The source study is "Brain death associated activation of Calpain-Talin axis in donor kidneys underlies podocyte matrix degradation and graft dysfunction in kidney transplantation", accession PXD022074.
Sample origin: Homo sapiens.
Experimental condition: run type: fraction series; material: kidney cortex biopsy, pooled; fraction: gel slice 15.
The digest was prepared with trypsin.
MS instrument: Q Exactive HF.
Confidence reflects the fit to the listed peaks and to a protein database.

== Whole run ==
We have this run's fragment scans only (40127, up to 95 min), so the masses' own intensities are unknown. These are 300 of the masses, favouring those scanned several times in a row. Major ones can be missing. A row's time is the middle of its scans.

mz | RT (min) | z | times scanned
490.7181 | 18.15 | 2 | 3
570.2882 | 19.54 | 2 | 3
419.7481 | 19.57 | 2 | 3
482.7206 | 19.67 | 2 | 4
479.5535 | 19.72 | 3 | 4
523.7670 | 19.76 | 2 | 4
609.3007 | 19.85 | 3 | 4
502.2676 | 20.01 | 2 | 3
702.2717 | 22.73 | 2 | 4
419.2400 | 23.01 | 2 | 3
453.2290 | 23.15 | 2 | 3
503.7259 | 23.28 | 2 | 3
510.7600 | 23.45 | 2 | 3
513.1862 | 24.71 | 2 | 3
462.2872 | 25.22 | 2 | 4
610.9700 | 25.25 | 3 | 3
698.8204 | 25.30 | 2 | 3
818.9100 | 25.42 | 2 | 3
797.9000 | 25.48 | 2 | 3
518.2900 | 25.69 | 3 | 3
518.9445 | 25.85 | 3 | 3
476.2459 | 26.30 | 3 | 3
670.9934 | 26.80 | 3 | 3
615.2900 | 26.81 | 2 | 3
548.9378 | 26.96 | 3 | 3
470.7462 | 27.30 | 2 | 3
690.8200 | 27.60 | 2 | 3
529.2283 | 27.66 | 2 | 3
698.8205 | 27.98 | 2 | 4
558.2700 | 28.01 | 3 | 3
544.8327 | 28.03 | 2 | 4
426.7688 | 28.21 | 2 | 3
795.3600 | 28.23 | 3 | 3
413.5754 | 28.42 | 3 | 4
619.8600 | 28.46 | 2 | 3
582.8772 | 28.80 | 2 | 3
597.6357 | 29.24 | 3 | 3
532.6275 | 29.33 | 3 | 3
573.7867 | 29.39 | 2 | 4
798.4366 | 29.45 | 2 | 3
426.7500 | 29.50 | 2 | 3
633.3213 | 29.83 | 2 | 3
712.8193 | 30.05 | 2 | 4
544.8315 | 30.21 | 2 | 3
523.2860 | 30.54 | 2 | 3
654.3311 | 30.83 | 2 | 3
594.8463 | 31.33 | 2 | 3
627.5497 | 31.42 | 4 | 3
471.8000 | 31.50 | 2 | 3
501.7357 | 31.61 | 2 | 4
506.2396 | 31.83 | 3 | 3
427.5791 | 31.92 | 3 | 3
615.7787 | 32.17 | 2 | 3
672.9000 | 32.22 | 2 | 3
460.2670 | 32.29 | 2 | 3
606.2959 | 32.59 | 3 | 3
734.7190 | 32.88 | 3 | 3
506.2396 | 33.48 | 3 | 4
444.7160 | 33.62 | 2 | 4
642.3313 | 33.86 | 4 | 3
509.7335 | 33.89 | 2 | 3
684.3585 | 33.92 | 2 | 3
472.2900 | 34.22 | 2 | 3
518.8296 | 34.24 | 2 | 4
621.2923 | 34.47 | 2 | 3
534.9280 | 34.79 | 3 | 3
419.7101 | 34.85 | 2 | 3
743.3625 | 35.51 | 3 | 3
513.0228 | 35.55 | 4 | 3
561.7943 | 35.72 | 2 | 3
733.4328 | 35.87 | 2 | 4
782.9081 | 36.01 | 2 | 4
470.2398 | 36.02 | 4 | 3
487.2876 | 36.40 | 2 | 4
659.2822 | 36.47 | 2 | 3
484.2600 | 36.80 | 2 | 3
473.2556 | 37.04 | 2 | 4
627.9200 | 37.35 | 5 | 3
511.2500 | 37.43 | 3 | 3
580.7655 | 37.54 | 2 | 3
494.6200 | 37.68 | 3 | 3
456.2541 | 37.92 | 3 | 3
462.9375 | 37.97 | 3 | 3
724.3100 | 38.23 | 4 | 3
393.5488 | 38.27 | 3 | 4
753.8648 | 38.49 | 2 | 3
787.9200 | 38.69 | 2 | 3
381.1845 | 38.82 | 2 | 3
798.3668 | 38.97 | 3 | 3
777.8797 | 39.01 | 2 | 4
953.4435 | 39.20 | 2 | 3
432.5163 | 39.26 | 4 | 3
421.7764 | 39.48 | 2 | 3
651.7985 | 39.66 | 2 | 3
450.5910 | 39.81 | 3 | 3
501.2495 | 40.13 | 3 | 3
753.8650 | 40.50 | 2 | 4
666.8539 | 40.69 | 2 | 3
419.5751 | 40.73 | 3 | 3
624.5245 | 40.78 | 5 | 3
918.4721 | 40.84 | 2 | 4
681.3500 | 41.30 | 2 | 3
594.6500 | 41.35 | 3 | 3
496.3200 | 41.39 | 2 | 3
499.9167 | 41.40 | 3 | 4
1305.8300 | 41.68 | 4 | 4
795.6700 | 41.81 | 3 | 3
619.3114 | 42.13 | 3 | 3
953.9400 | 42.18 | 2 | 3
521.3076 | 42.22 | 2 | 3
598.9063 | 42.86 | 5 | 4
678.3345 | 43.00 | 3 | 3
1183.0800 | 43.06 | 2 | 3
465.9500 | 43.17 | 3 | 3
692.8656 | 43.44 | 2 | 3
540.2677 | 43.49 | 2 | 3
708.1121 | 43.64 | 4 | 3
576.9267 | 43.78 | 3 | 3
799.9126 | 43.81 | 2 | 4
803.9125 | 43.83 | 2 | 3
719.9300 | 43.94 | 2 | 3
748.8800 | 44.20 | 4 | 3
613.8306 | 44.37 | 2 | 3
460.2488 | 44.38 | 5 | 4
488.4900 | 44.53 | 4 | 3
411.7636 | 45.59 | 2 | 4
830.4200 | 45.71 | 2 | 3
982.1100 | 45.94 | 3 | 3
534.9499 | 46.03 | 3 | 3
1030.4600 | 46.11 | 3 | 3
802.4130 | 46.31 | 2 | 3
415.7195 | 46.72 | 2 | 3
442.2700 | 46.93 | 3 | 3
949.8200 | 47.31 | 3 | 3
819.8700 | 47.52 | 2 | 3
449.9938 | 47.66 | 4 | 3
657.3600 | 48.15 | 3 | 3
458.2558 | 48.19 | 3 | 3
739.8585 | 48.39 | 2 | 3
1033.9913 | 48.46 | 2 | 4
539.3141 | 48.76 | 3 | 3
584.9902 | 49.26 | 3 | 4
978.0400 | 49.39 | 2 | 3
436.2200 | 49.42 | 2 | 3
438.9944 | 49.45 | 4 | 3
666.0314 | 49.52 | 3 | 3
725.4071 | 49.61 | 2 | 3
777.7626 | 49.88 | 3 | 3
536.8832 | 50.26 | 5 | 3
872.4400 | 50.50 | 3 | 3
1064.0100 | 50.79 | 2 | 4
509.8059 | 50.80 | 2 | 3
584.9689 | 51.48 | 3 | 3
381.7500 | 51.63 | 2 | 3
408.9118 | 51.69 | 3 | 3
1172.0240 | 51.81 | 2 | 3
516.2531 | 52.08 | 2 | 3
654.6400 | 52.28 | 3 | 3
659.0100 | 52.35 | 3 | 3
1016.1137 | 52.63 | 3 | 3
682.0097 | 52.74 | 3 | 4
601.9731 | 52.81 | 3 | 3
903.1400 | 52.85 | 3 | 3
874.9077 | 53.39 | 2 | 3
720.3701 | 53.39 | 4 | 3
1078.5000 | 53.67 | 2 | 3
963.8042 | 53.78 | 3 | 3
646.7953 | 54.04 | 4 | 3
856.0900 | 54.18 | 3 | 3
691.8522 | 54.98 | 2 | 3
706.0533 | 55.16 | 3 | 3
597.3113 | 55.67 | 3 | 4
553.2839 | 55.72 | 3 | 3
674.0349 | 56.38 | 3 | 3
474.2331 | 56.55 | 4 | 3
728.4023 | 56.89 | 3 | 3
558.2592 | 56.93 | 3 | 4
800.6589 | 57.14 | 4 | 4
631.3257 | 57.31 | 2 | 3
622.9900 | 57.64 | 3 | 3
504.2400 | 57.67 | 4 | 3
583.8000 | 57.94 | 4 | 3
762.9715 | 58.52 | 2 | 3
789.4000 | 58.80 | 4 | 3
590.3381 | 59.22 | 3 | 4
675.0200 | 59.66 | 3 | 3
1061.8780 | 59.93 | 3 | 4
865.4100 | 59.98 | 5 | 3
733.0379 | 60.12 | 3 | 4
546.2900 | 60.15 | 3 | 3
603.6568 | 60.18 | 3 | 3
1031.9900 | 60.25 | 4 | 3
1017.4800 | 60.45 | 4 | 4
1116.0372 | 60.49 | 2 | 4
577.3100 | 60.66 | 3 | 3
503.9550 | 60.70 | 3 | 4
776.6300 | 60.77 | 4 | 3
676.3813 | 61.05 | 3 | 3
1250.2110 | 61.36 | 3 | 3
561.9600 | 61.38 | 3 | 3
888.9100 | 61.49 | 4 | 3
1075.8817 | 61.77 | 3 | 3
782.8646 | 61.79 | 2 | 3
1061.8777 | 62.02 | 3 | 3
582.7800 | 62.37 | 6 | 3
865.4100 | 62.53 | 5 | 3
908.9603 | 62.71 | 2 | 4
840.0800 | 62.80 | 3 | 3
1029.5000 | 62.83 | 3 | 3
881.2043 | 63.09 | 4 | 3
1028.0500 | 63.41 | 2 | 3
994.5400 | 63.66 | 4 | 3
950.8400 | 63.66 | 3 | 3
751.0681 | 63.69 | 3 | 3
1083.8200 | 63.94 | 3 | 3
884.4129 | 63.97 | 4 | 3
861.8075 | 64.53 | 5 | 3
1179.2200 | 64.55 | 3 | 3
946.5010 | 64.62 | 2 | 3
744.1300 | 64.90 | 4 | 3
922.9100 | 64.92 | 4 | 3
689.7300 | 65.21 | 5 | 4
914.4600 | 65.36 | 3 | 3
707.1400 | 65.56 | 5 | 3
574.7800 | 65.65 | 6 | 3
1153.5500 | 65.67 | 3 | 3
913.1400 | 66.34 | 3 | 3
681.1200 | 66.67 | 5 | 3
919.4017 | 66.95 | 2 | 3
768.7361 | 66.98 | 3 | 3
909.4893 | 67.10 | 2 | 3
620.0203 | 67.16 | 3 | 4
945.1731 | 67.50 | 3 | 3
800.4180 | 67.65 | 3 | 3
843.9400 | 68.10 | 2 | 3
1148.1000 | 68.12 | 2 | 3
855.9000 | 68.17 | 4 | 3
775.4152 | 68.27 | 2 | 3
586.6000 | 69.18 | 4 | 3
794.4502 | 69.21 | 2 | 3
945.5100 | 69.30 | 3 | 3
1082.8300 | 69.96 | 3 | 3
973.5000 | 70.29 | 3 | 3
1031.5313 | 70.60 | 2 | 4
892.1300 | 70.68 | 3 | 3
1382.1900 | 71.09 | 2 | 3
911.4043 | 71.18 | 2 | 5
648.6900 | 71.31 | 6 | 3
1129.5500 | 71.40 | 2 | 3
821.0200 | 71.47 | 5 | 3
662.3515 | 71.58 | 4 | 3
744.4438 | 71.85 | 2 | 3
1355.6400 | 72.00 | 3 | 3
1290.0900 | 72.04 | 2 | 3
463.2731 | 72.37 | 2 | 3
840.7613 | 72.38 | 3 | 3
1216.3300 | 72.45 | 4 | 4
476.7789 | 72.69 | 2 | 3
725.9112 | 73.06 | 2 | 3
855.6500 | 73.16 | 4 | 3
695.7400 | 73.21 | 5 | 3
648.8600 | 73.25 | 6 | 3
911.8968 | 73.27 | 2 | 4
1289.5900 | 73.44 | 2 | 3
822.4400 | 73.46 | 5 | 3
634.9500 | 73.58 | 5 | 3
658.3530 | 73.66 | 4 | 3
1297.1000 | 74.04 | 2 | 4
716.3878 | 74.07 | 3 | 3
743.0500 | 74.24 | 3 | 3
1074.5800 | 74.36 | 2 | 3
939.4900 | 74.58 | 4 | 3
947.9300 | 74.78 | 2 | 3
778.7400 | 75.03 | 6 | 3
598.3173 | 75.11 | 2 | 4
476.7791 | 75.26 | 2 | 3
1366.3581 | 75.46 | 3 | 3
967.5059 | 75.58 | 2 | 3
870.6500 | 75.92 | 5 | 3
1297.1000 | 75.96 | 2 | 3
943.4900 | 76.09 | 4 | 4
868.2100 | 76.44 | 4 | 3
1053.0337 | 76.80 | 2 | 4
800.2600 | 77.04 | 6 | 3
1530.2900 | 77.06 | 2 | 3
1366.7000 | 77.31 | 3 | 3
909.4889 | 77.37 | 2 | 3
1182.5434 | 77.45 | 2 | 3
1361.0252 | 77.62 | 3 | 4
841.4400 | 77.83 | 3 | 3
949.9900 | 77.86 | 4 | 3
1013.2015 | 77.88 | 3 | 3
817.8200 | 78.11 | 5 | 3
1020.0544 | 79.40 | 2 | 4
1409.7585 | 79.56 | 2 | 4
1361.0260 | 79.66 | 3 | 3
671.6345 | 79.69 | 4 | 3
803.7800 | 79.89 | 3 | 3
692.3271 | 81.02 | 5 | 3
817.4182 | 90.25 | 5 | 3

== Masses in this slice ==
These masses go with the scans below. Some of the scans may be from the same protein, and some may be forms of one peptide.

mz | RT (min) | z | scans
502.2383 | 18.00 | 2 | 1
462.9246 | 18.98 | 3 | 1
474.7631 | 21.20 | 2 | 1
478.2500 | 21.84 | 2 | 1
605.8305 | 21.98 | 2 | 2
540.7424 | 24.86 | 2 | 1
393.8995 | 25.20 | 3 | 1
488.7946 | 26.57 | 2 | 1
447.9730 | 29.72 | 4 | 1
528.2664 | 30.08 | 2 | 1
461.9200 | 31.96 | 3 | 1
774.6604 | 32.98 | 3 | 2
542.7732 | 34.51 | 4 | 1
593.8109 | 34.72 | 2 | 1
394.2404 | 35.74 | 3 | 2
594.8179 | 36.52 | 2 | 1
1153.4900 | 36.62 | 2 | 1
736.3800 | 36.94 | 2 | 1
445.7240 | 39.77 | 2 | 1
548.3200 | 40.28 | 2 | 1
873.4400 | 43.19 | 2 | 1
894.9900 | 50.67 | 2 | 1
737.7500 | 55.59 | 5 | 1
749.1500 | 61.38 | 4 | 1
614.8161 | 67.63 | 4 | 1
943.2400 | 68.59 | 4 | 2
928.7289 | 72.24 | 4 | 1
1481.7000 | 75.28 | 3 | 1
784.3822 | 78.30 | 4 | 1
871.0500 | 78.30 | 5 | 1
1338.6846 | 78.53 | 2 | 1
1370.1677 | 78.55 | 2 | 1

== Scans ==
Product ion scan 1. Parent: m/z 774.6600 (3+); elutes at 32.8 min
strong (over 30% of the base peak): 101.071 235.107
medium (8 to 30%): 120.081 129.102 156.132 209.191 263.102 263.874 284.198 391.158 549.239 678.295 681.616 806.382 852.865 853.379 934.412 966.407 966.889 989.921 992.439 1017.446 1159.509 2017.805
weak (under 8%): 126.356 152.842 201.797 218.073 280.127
What it could be: {"DFQYNEEEM(ox)KADKEEMNR": 0.90}
Fragment annotation:
101.071	imm(Q)
120.081	imm(F)
235.107	a2
263.102	b2
391.158	b3
549.239	y4
678.295	y5
806.382	y6
934.412	y15-CH4SO(2+)
966.407	y15(2+)
992.439	y8

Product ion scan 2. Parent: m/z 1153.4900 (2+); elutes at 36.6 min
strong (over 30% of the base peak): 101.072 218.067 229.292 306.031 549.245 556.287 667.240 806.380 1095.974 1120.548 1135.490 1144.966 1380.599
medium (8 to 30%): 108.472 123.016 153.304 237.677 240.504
What it could be: {"DFQYNEEEMKADKEEMNR": 0.90}
Fragment annotation:
101.072	imm(Q)
549.245	y4
806.380	y6
1095.974	y17(2+)
1120.548	y9
1144.966	p-NH3(2+)

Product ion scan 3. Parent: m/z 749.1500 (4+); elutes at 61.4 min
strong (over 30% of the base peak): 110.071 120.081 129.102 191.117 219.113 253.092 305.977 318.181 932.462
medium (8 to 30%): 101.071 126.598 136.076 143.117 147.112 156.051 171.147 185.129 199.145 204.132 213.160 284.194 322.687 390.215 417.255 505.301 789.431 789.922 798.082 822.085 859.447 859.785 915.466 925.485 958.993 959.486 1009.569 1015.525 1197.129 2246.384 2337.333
What it could be: {"AFVVLASQFLSHDPEQLTKELQQHVK with an M+1 precursor": 0.75, "AFVVLASQ(deam)FLSHDPEQLTKELQQHVK": 0.15}
Either deamidation, or the instrument picked a heavier isotope.
Fragment annotation (first sequence):
101.071	imm(Q)
110.071	imm(H)
120.081	imm(F)
129.102	y1-H2O
147.112	y1
171.147	int VV-CO
185.129	int LA
191.117	a2
199.145	int VV
213.160	int VL
219.113	b2
253.092	int HD
284.194	int VLA
318.181	b3
417.255	b4
505.301	y8(2+)
789.431	y13(2+)
798.082	y20(3+)
859.447	y22(3+)
859.785	y22(3+) iso1
915.466	y15(2+)
925.485	y24(3+)
958.993	y16(2+)
1009.569	y8
1015.525	y17(2+)

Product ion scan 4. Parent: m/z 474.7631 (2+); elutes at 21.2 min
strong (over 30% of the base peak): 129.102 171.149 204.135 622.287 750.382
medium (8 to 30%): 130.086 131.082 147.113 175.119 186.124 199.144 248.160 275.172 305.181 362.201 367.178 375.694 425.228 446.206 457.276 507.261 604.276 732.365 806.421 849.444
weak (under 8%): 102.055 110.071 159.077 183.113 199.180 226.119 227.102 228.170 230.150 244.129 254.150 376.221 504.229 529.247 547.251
What it could be: {"VVKDMATGK": 0.99}
Fragment annotation:
129.102	y1-H2O
130.086	y1-NH3
131.082	int TG-CO
147.113	y1
159.077	int TG
171.149	a2
186.124	y2-H2O
199.144	b2
204.135	y2
228.170	int VK
244.129	int KD
305.181	y3
367.178	y7-NH3(2+)
375.694	y7(2+)
376.221	y4
425.228	y8(2+)
446.206	int KDMA
507.261	y5
604.276	y6-H2O
622.287	y6
732.365	y7-H2O
750.382	y7
849.444	y8

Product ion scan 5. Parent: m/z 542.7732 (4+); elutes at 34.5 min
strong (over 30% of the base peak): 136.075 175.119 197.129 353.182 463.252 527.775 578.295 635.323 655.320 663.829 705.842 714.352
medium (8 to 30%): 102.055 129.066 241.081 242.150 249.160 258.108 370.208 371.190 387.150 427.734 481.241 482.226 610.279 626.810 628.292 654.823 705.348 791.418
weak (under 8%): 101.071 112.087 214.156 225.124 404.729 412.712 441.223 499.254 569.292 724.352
What it could be: {"QIQEEITGNTEALSGRHER": 0.99}
Fragment annotation:
101.071	a1
102.055	imm(E)
112.087	imm(R-NH3)
175.119	y1
214.156	a2
225.124	b2-NH3
242.150	b2
258.108	int QE
353.182	b3-NH3
370.208	b3
371.190	y6(2+)
387.150	int QEE
427.734	y7(2+)
441.223	y3
463.252	y8(2+)
481.241	b4-H2O
482.226	b4-NH3
499.254	b4
527.775	y9(2+)
569.292	y10-H2O(2+)
578.295	y10(2+)
610.279	b5-H2O
626.810	y11-NH3(2+)
628.292	b5
635.323	y11(2+)
654.823	y12-H2O(2+)
655.320	y12-NH3(2+)
663.829	y12(2+)
705.348	y13-H2O(2+)
705.842	y13-NH3(2+)
714.352	y13(2+)
724.352	b6-NH3

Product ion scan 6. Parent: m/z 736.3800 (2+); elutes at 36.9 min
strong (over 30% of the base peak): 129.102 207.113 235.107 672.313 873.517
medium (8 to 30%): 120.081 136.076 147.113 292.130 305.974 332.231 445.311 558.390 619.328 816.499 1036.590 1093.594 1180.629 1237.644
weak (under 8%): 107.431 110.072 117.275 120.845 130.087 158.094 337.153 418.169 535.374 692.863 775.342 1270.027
What it could be: {"SFGSGYGGNSLLGKK": 0.99}
Fragment annotation:
120.081	imm(F)
129.102	y1-H2O
130.087	y1-NH3
136.076	imm(Y)
147.113	y1
207.113	a2
235.107	b2
292.130	b3
332.231	y3
418.169	b5-H2O
445.311	y4
558.390	y5
619.328	y13(2+)
692.863	y14(2+)
816.499	y8
873.517	y9
1036.590	y10
1093.594	y11
1180.629	y12
1237.644	y13

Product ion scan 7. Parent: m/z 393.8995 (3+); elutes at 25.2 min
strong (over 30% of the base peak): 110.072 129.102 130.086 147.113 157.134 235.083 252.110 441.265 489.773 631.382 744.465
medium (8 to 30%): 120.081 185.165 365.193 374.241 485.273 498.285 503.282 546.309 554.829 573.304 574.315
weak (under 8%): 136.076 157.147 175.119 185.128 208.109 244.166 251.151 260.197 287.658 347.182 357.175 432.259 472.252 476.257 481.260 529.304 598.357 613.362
What it could be: {"ALNHLKENLK": 0.99}
Fragment annotation:
110.072	imm(H)
129.102	y1-H2O
130.086	y1-NH3
147.113	y1
157.134	a2
185.128	b2
251.151	int HL
252.110	int NH
260.197	y2
357.175	int ENL
365.193	int LNH
374.241	y3
432.259	y7-H2O(2+)
441.265	y7(2+)
485.273	y4-H2O
489.773	y8-NH3(2+)
498.285	y8(2+)
503.282	y4
546.309	y9-NH3(2+)
554.829	y9(2+)
613.362	y5-H2O
631.382	y5
744.465	y6

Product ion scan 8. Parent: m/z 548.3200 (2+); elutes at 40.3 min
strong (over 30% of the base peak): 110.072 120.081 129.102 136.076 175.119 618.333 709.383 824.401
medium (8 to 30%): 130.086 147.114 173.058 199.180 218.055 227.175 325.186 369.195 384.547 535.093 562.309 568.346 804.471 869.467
What it could be: unassigned

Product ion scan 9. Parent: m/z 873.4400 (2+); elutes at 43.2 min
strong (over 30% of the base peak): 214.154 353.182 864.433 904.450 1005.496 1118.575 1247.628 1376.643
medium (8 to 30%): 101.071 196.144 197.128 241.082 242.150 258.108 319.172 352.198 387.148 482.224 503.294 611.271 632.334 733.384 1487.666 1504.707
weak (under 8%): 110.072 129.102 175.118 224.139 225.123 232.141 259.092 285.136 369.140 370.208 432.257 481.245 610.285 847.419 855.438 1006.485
Compared with scan 5, this peptide measures about 422.20 Da lighter. Recurring here: that scan's b2, b3 and y1.
What it could be: {"QIQEEITGNTEALSGR": 0.99}
Fragment annotation:
101.071	a1
175.118	y1
214.154	a2
224.139	b2-H2O
225.123	b2-NH3
232.141	y2
241.082	int EE-H2O
242.150	b2
258.108	int QE
259.092	int EE
319.172	y3
352.198	b3-H2O
353.182	b3-NH3
369.140	int QEE-H2O
370.208	b3
387.148	int QEE
432.257	y4
481.245	b4-H2O
482.224	b4-NH3
503.294	y5
610.285	b5-H2O
611.271	b5-NH3
632.334	y6
733.384	y7
847.419	y8
864.433	p-H2O(2+)
904.450	y9
1005.496	y10
1118.575	y11
1247.628	y12
1504.707	y14

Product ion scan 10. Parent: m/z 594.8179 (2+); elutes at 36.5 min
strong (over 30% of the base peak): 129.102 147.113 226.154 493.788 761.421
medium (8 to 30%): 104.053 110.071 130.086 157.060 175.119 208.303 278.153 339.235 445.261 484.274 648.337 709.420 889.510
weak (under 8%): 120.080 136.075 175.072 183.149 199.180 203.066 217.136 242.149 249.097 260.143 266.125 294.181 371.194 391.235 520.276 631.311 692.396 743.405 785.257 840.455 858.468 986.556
What it could be: {"SDPKLQELMK": 0.99}
Fragment annotation:
104.053	imm(M)
129.102	y1-H2O
130.086	y1-NH3
147.113	y1
175.072	a2
203.066	b2
226.154	int PK
242.149	int LQ
260.143	y2-H2O
278.153	y2
339.235	int PKL
371.194	int LQE
391.235	y3
445.261	y7(2+)
484.274	int LQEL
493.788	y8(2+)
520.276	y4
631.311	y5-NH3
648.337	y5
709.420	int PKLQEL
743.405	y6-H2O
761.421	y6
889.510	y7
986.556	y8

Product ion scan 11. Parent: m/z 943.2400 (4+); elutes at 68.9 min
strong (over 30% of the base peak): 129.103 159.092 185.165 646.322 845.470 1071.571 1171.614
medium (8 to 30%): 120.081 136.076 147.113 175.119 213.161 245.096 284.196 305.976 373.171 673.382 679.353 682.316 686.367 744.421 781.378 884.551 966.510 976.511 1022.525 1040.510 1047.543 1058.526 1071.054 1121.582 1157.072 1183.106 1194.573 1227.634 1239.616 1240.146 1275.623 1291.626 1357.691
What it could be: not identified
Part of the spectrum fits: LGSDIKLEDSLWVSLTDQHVQLPM(ox)AMTAENLAVK, charge 4, m/z 942.99; its peaks: y1 147.113, b4 373.171, y7 744.421, y8 845.470, y9 976.511, y10 1047.543, b11 1171.614, b12 1357.691

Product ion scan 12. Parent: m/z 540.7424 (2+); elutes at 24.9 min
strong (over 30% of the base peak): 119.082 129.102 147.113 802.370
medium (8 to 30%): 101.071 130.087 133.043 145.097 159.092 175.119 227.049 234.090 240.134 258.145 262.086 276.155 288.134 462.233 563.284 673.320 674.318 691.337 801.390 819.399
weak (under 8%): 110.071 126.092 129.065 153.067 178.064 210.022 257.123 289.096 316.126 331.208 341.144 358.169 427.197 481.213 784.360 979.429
What it could be: {"TC(cam)QQTWEK": 0.99}
Fragment annotation:
101.071	imm(Q)
129.102	y1-H2O
130.087	y1-NH3
133.043	imm(C(cam))
147.113	y1
159.092	imm(W)
234.090	a2
257.123	int QQ
258.145	y2-H2O
262.086	b2
276.155	y2
288.134	int TW
289.096	int C(cam)Q
358.169	int QQT
462.233	y3
481.213	y7-H2O(2+)
563.284	y4
674.318	y5-NH3
691.337	y5
801.390	y6-H2O
802.370	y6-NH3
819.399	y6
979.429	y7

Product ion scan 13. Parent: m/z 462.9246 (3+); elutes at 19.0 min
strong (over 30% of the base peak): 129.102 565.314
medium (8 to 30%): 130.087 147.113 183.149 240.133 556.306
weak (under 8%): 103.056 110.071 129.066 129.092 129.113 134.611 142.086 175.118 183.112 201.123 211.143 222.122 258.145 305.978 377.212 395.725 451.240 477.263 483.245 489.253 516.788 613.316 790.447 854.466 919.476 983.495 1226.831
What it could be: {"EKPIETRKEEK": 0.99}
Fragment annotation:
129.102	y1-H2O
129.113	imm(R)
130.087	y1-NH3
147.113	y1
183.149	int PI-CO
211.143	int PI
240.133	b2-H2O
258.145	b2
377.212	y9(3+)
395.725	y6(2+)
451.240	y7-H2O(2+)
516.788	y8(2+)
556.306	b9(2+)
565.314	y9(2+)
790.447	y6
854.466	b7
919.476	y7

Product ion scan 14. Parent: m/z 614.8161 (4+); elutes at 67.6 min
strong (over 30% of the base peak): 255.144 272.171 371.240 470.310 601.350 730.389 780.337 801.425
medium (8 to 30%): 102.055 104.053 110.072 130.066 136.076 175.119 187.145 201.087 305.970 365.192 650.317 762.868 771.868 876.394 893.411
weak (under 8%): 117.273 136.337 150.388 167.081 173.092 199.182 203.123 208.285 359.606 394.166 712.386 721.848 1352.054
What it could be: {"LNHNDWIKQYETLAEMVVPR": 0.99}
Fragment annotation:
102.055	imm(E)
104.053	imm(M)
110.072	imm(H)
136.076	imm(Y)
173.092	int AE-CO
175.119	y1
201.087	int AE
255.144	y2-NH3
272.171	y2
365.192	b3
371.240	y3
470.310	y4
601.350	y5
712.386	y6-H2O
730.389	y6
762.868	b12-H2O(2+)
771.868	b12(2+)
780.337	b6
801.425	y7
876.394	b7-NH3

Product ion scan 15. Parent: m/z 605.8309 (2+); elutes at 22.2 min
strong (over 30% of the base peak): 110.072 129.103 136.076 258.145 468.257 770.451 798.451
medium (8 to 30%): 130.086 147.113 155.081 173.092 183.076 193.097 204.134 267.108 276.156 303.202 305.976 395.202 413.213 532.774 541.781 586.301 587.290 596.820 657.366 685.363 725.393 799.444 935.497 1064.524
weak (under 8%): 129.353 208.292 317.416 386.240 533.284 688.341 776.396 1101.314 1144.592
What it could be: {"VRESNVLHEK": 0.98}
Fragment annotation:
110.072	imm(H)
129.103	y1-H2O
130.086	y1-NH3
147.113	y1
258.145	y2-H2O
267.108	int HE
276.156	y2
395.202	y3-H2O
413.213	y3
468.257	b8(2+)
532.774	b9(2+)
586.301	b5
596.820	p-H2O(2+)
657.366	a6
685.363	b6
770.451	a7
798.451	b7
935.497	b8

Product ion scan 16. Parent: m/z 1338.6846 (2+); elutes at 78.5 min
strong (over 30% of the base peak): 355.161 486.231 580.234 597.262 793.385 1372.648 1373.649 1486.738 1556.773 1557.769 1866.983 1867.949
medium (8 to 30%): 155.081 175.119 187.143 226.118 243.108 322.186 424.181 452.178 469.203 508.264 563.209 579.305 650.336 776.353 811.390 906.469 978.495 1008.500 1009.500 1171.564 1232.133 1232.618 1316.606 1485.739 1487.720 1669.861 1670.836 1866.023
What it could be: {"TIPGAENQPVIAIGGSYGGMLAAWFR": 0.90}
Fragment annotation:
175.119	y1
187.143	a2
226.118	int PGA
322.186	y2
355.161	int PGAE
469.203	int ENQP
508.264	y3
579.305	y4
597.262	int PGAENQ
650.336	y5
793.385	b8-H2O
811.390	b8
1008.500	y9
1009.500	y9 iso1
1171.564	y10
1372.648	y13
1373.649	y13 iso1
1485.739	y14
1556.773	y15
1557.769	y15 iso1
1669.861	y16

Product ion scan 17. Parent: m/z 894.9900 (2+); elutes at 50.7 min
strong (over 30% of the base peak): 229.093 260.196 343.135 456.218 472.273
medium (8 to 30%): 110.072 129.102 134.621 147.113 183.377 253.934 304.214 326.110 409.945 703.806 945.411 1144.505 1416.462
What it could be: {"NNNLAVTSKFNIPDLK with an M+1 precursor": 0.90}
Fragment annotation:
129.102	y1-H2O
147.113	y1
229.093	b2
260.196	y2
326.110	b3-NH3
343.135	b3
456.218	b4
472.273	y4

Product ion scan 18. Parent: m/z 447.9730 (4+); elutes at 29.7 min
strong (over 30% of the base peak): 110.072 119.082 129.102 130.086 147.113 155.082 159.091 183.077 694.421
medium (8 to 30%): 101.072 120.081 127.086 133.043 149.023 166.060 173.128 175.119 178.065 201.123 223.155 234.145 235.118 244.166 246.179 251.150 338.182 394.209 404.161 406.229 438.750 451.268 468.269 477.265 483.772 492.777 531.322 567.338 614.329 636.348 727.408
What it could be: {"TC(cam)QQTWEKLHAATSK": 0.99}
Fragment annotation:
101.072	imm(Q)
110.072	imm(H)
129.102	y1-H2O
130.086	y1-NH3
133.043	imm(C(cam))
147.113	y1
159.091	imm(W)
234.145	y2
406.229	y4
477.265	y5
483.772	y9-H2O(2+)
492.777	y9(2+)
614.329	y6
727.408	y7

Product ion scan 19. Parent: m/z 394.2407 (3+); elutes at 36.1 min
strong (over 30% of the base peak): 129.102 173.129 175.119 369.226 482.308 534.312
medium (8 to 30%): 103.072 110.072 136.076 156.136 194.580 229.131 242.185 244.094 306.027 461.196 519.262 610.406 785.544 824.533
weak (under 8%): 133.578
What it could be: {"INETLKLPPR": 0.99}
Fragment annotation:
175.119	y1
242.185	int LK
244.094	int NE
369.226	y3
482.308	y4
534.312	y9(2+)
610.406	y5
824.533	y7

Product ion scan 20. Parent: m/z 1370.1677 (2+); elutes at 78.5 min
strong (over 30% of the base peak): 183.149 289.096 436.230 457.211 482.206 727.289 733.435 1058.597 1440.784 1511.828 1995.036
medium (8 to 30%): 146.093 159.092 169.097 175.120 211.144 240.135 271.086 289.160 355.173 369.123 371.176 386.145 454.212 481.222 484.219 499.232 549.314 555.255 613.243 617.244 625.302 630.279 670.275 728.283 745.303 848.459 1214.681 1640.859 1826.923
What it could be: {"QC(cam)PIMDPAWEAPEGVPIDAIIFGGR": 0.99}
Fragment annotation:
159.092	imm(W)
169.097	int PA
175.120	y1
183.149	int PI-CO
211.144	int PI
271.086	b2-H2O
289.096	b2
289.160	y3
369.123	b3-NH3
371.176	int C(cam)PI
386.145	b3
436.230	y4
457.211	int PIMD
481.222	b4-H2O
482.206	b4-NH3
484.219	int PAWE
499.232	b4
549.314	y5
555.255	int PAWEA
613.243	b5-NH3
625.302	int PIMDPA
630.279	b5
727.289	b6-H2O
728.283	b6-NH3
733.435	y7
745.303	b6
848.459	y8
1058.597	y10
1214.681	y12
1440.784	y14
1511.828	y15
1640.859	y16
1826.923	y17
1995.036	y19

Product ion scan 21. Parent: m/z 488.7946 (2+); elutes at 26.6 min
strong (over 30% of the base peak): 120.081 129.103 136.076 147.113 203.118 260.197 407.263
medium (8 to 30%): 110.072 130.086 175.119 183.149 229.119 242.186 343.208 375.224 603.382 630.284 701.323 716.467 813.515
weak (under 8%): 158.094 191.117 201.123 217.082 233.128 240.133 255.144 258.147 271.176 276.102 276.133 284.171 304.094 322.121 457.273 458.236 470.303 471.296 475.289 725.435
What it could be: {"YPIKQSLK": 0.99}
Fragment annotation:
129.103	y1-H2O
130.086	y1-NH3
136.076	imm(Y)
147.113	y1
201.123	int SL
233.128	a2
242.186	y2-H2O
260.197	y2
407.263	y7(2+)
457.273	y4-H2O
475.289	y4
603.382	y5
716.467	y6
813.515	y7

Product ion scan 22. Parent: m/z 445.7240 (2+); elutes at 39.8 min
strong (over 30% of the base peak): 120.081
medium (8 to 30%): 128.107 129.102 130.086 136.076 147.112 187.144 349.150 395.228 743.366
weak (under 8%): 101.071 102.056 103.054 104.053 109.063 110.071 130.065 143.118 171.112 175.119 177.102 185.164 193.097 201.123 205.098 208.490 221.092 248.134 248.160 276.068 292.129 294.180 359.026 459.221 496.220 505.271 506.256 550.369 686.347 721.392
What it could be: {"FGYQFTK": 0.99}
Fragment annotation:
101.071	imm(Q)
120.081	imm(F)
129.102	y1-H2O
130.086	y1-NH3
136.076	imm(Y)
147.112	y1
177.102	a2
193.097	int GY-CO
205.098	b2
221.092	int GY
248.160	y2
292.129	int YQ
349.150	int GYQ
395.228	y3
496.220	b4
505.271	y4-H2O
506.256	y4-NH3
686.347	y5
743.366	y6

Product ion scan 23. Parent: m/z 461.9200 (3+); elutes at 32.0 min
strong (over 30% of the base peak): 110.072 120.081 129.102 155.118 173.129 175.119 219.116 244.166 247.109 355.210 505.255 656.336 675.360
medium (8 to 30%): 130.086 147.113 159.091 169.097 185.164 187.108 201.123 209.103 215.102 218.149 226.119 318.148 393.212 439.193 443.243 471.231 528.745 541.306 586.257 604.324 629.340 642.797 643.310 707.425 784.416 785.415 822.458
What it could be: {"SIKWNVDSVHAK": 0.99}
Fragment annotation:
110.072	imm(H)
129.102	y1-H2O
130.086	y1-NH3
147.113	y1
159.091	imm(W)
173.129	a2
201.123	b2
218.149	y2
355.210	y3
439.193	int DSVH
541.306	y5
629.340	b5
656.336	y6

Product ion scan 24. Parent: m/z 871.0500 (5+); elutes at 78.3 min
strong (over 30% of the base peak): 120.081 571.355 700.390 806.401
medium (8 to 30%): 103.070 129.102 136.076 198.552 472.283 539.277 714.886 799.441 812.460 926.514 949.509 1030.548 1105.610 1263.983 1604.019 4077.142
What it could be: {"KEEKVTLDPELEEALASASDTELYDLAAVLGVHNLLNNPK with an M+2 precursor": 0.60}
Fragment annotation:
129.102	y1-H2O
136.076	imm(Y)
806.401	b14(2+)
812.460	y7
949.509	y8
1105.610	y10

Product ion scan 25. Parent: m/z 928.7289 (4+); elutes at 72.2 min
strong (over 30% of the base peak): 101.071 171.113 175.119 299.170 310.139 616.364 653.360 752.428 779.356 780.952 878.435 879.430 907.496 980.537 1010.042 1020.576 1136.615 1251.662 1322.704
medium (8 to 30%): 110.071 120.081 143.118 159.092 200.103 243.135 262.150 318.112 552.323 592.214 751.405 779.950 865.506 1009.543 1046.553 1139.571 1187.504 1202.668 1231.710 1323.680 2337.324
What it could be: {"VAQYMADVLEDSKDKVQENLLAN(deam)GVDLVTYITR": 0.90}
Fragment annotation:
101.071	imm(Q)
143.118	a2
171.113	b2
175.119	y1
200.103	int AQ
243.135	int LE
299.170	b3
318.112	int MAD
552.323	y4
653.360	y5
752.428	y6
865.506	y7
878.435	b24(3+)
980.537	y8
1010.042	y18(2+)
1136.615	y10
1251.662	y11
1322.704	y12

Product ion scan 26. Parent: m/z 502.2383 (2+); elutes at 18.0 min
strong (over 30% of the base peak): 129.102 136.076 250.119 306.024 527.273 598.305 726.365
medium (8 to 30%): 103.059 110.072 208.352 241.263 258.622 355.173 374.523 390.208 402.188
What it could be: {"NYQAHQSR": 0.99}
Fragment annotation:
110.072	imm(H)
136.076	imm(Y)
250.119	a2
355.173	y6-NH3(2+)
390.208	y3
527.273	y4
598.305	y5
726.365	y6

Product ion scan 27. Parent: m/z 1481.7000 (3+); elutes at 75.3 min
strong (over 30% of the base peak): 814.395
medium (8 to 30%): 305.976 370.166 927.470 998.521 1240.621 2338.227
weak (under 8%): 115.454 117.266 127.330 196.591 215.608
What it could be: {"C(cam)PLDRFQDFALIDAPTLEDEPQEGQQWEIALPNNWQR with an M+3 precursor": 0.30, "C(cam)PLDRFQDFALIDAPTLEDEPQ(deam)EGQQWEIALPNNWQR with an M+2 precursor": 0.05, "C(cam)PLDRFQDFALIDAPTLEDEPQEGQ(deam)QWEIALPNNWQR with an M+2 precursor": 0.05, "C(cam)PLDRFQDFALIDAPTLEDEPQEGQQ(deam)WEIALPNNWQR with an M+2 precursor": 0.05}
Either deamidation, or the instrument picked a heavier isotope.
Fragment annotation (first sequence):
814.395	y6
927.470	y7
998.521	y8
1240.621	y10

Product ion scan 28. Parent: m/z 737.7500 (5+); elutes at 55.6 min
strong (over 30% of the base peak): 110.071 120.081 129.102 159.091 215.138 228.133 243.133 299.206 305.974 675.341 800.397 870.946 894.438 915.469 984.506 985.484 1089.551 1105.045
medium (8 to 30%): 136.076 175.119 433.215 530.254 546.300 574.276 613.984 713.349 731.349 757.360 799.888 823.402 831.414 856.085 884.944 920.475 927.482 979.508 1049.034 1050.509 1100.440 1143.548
What it could be: {"LGTSDGGEGGPGDVQAWMEAAVVIHKGSDESEGERR with an M+1 precursor": 0.60}
Fragment annotation:
110.071	imm(H)
159.091	imm(W)
175.119	y1
613.984	y17(3+)
799.888	y14(2+)
800.397	y14(2+) iso1
884.944	y16(2+)
920.475	y17(2+)
1050.509	y19(2+)
1100.440	b13
1143.548	y20(2+)

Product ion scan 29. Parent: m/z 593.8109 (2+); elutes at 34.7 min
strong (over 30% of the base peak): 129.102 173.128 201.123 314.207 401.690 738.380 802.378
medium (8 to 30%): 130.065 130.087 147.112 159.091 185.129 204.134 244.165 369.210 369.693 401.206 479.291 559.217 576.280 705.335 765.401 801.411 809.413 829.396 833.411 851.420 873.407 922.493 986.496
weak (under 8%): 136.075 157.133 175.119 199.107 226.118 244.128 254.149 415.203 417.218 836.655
What it could be: {"SLLAPEM(ox)GQPK": 0.99}
Fragment annotation:
129.102	y1-H2O
130.087	y1-NH3
147.112	y1
157.133	int LA-CO
173.128	a2
185.129	int LA
201.123	b2
226.118	int QP
244.165	y2
314.207	b3
369.693	y7-CH4SO(2+)
401.690	y7(2+)
559.217	int PEM(ox)GQ
576.280	y5
738.380	y7-CH4SO
802.378	y7
809.413	y8-CH4SO
873.407	y8
922.493	y9-CH4SO
986.496	y9

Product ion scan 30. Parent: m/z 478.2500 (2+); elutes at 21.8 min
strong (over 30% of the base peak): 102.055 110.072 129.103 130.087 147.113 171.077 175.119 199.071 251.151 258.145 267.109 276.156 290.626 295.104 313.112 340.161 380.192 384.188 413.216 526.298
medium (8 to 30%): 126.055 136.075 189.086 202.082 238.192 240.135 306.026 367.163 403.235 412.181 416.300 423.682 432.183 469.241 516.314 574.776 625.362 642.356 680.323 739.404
Relative to scan 15, the neutral mass is about 255.16 Da lighter. The peaks in common include that scan's y1, y2 and y3. Shifted by that mass: that scan's b8 to 680.323 (b6 here).
What it could be: {"ESNVLHEK": 0.90}
Fragment annotation:
102.055	a1
110.072	imm(H)
129.103	y1-H2O
130.087	y1-NH3
147.113	y1
189.086	a2
199.071	b2-H2O
202.082	int SN
251.151	int LH
258.145	y2-H2O
267.109	int HE
276.156	y2
313.112	b3-H2O
380.192	int LHE
412.181	b4-H2O
413.216	y3
469.241	p-H2O(2+)
526.298	y4
625.362	y5
680.323	b6
739.404	y6

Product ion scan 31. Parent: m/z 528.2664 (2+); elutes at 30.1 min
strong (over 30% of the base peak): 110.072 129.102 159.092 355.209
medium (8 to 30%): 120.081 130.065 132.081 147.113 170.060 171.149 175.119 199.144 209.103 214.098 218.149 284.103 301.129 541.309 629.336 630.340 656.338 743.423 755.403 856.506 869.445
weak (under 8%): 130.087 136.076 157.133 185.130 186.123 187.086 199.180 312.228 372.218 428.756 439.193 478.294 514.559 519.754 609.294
Against scan 23, this peptide measures about 328.22 Da lighter. Recurring here: that scan's y1, y2, y3, y5 and y6. Moved by the same mass: that scan's b5 to 301.129 (b2 here).
What it could be: {"WNVDSVHAK": 0.99}
Fragment annotation:
110.072	imm(H)
129.102	y1-H2O
130.087	y1-NH3
147.113	y1
159.092	imm(W)
209.103	int HA
218.149	y2
284.103	b2-NH3
301.129	b2
355.209	y3
439.193	int DSVH
519.754	p-NH3(2+)
541.309	y5
656.338	y6
755.403	y7
869.445	y8

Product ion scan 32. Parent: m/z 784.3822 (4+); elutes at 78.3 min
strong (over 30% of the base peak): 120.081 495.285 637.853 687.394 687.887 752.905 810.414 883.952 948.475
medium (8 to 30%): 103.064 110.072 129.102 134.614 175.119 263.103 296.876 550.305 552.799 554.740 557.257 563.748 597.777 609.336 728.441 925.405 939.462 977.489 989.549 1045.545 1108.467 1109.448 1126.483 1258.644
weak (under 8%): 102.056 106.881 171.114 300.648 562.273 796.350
What it could be: {"VDVVHMDENSLEFDMVGIDAAIANAFRR": 0.90}
Fragment annotation:
102.056	imm(E)
110.072	imm(H)
120.081	imm(F)
171.114	int GI
175.119	y1
263.103	int FD
495.285	y9(2+)
550.305	b5
552.799	y10(2+)
554.740	b10-H2O(2+)
563.748	b10(2+)
609.336	y11(2+)
637.853	y12(2+)
687.394	y13(2+)
752.905	y14(2+)
810.414	y15(2+)
883.952	y16(2+)
925.405	b8
939.462	y17-H2O(2+)
948.475	y17(2+)
989.549	y9
1108.467	b10-H2O
1109.448	b10-NH3
1126.483	b10

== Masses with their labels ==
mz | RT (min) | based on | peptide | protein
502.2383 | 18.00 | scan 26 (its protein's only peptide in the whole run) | NYQAHQSR | WDFY2 (rests on one peptide)
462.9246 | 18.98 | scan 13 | EKPIETRKEEK | TMOD2
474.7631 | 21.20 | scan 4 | VVKDMATGK | TIAL1 (or a close relative)
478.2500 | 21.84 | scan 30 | ESNVLHEK | BPNT2
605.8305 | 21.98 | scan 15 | VRESNVLHEK | BPNT2
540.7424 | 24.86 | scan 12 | TC(cam)QQTWEK | ATP6V1C1
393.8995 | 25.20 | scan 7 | ALNHLKENLK | MAP2K4
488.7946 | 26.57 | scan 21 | YPIKQSLK | ATP6V1C1
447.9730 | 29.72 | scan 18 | TC(cam)QQTWEKLHAATSK | ATP6V1C1
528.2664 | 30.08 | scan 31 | WNVDSVHAK | PARVA
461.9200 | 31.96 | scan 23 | SIKWNVDSVHAK | PARVA
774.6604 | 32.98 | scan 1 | DFQYNEEEM(ox)KADKEEMNR | ATP6V1C1
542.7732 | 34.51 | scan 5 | QIQEEITGNTEALSGRHER | PARVA
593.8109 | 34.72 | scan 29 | SLLAPEM(ox)GQPK | BSND
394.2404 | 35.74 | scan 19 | INETLKLPPR | PARVA
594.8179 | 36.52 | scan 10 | SDPKLQELMK | PARVA
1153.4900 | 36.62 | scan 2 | DFQYNEEEMKADKEEMNR | ATP6V1C1
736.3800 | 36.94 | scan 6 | SFGSGYGGNSLLGKK | PCK2 (or a close relative)
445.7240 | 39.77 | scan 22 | FGYQFTK | TMOD2
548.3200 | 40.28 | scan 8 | unknown | -
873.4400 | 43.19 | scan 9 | QIQEEITGNTEALSGR | PARVA
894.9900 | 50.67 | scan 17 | NNNLAVTSKFNIPDLK with an M+1 precursor | ATP6V1C1
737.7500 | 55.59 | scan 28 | LGTSDGGEGGPGDVQAWMEAAVVIHKGSDESEGERR with an M+1 precursor (uncertain) | BSND, if the peptide is right
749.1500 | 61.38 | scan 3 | AFVVLASQFLSHDPEQLTKELQQHVK with an M+1 precursor (uncertain) | ACSM2A
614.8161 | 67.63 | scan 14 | LNHNDWIKQYETLAEMVVPR | ATP6V1C1
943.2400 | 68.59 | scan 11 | unknown | -
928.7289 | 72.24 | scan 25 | VAQYMADVLEDSKDKVQENLLAN(deam)GVDLVTYITR | ATP6V1C1
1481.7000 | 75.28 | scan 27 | C(cam)PLDRFQDFALIDAPTLEDEPQEGQQWEIALPNNWQR with an M+3 precursor (only a guess) | BSND, if the peptide is right
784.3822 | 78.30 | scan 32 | VDVVHMDENSLEFDMVGIDAAIANAFRR | POLR1C
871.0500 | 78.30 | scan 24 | KEEKVTLDPELEEALASASDTELYDLAAVLGVHNLLNNPK with an M+2 precursor (uncertain) | TMOD2, if the peptide is right
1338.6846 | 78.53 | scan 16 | TIPGAENQPVIAIGGSYGGMLAAWFR | PRCP
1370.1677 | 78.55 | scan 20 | QC(cam)PIMDPAWEAPEGVPIDAIIFGGR | PCK2

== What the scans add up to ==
- Scans 1, 2, 12, 14, 17, 18, 21 and 25: 7 peptides of V-type proton ATPase subunit C 1 (ATP6V1C1, P21283). These scans cover residues 14-44, 72-104, 112-119, 192-211 and 250-267 of its 382 residues.
- Scans 5, 9, 10, 19, 23 and 31: 6 peptides of Alpha-parvin (PARVA, Q9NVD7). These scans cover residues 90-99, 164-185 and 229-247 of its 372 residues.
- Scans 6 and 20: 2 peptides of Phosphoenolpyruvate carboxykinase [GTP], mitochondrial (PCK2, Q16822). These scans cover residues 248-262 and 430-454 of its 640 residues. 1 of the peptides could also come from a close relative.
- Scans 13 and 22: 2 peptides of Tropomodulin-2 (TMOD2, Q9NZR1). These scans cover residues 102-112 and 317-323 of its 351 residues. Scan 24 may belong here too.
- Scans 15 and 30: 2 peptides of Golgi-resident adenosine 3',5'-bisphosphate 3'-phosphatase (BPNT2, Q9NX62). These scans cover residues 84-93 of its 359 residues.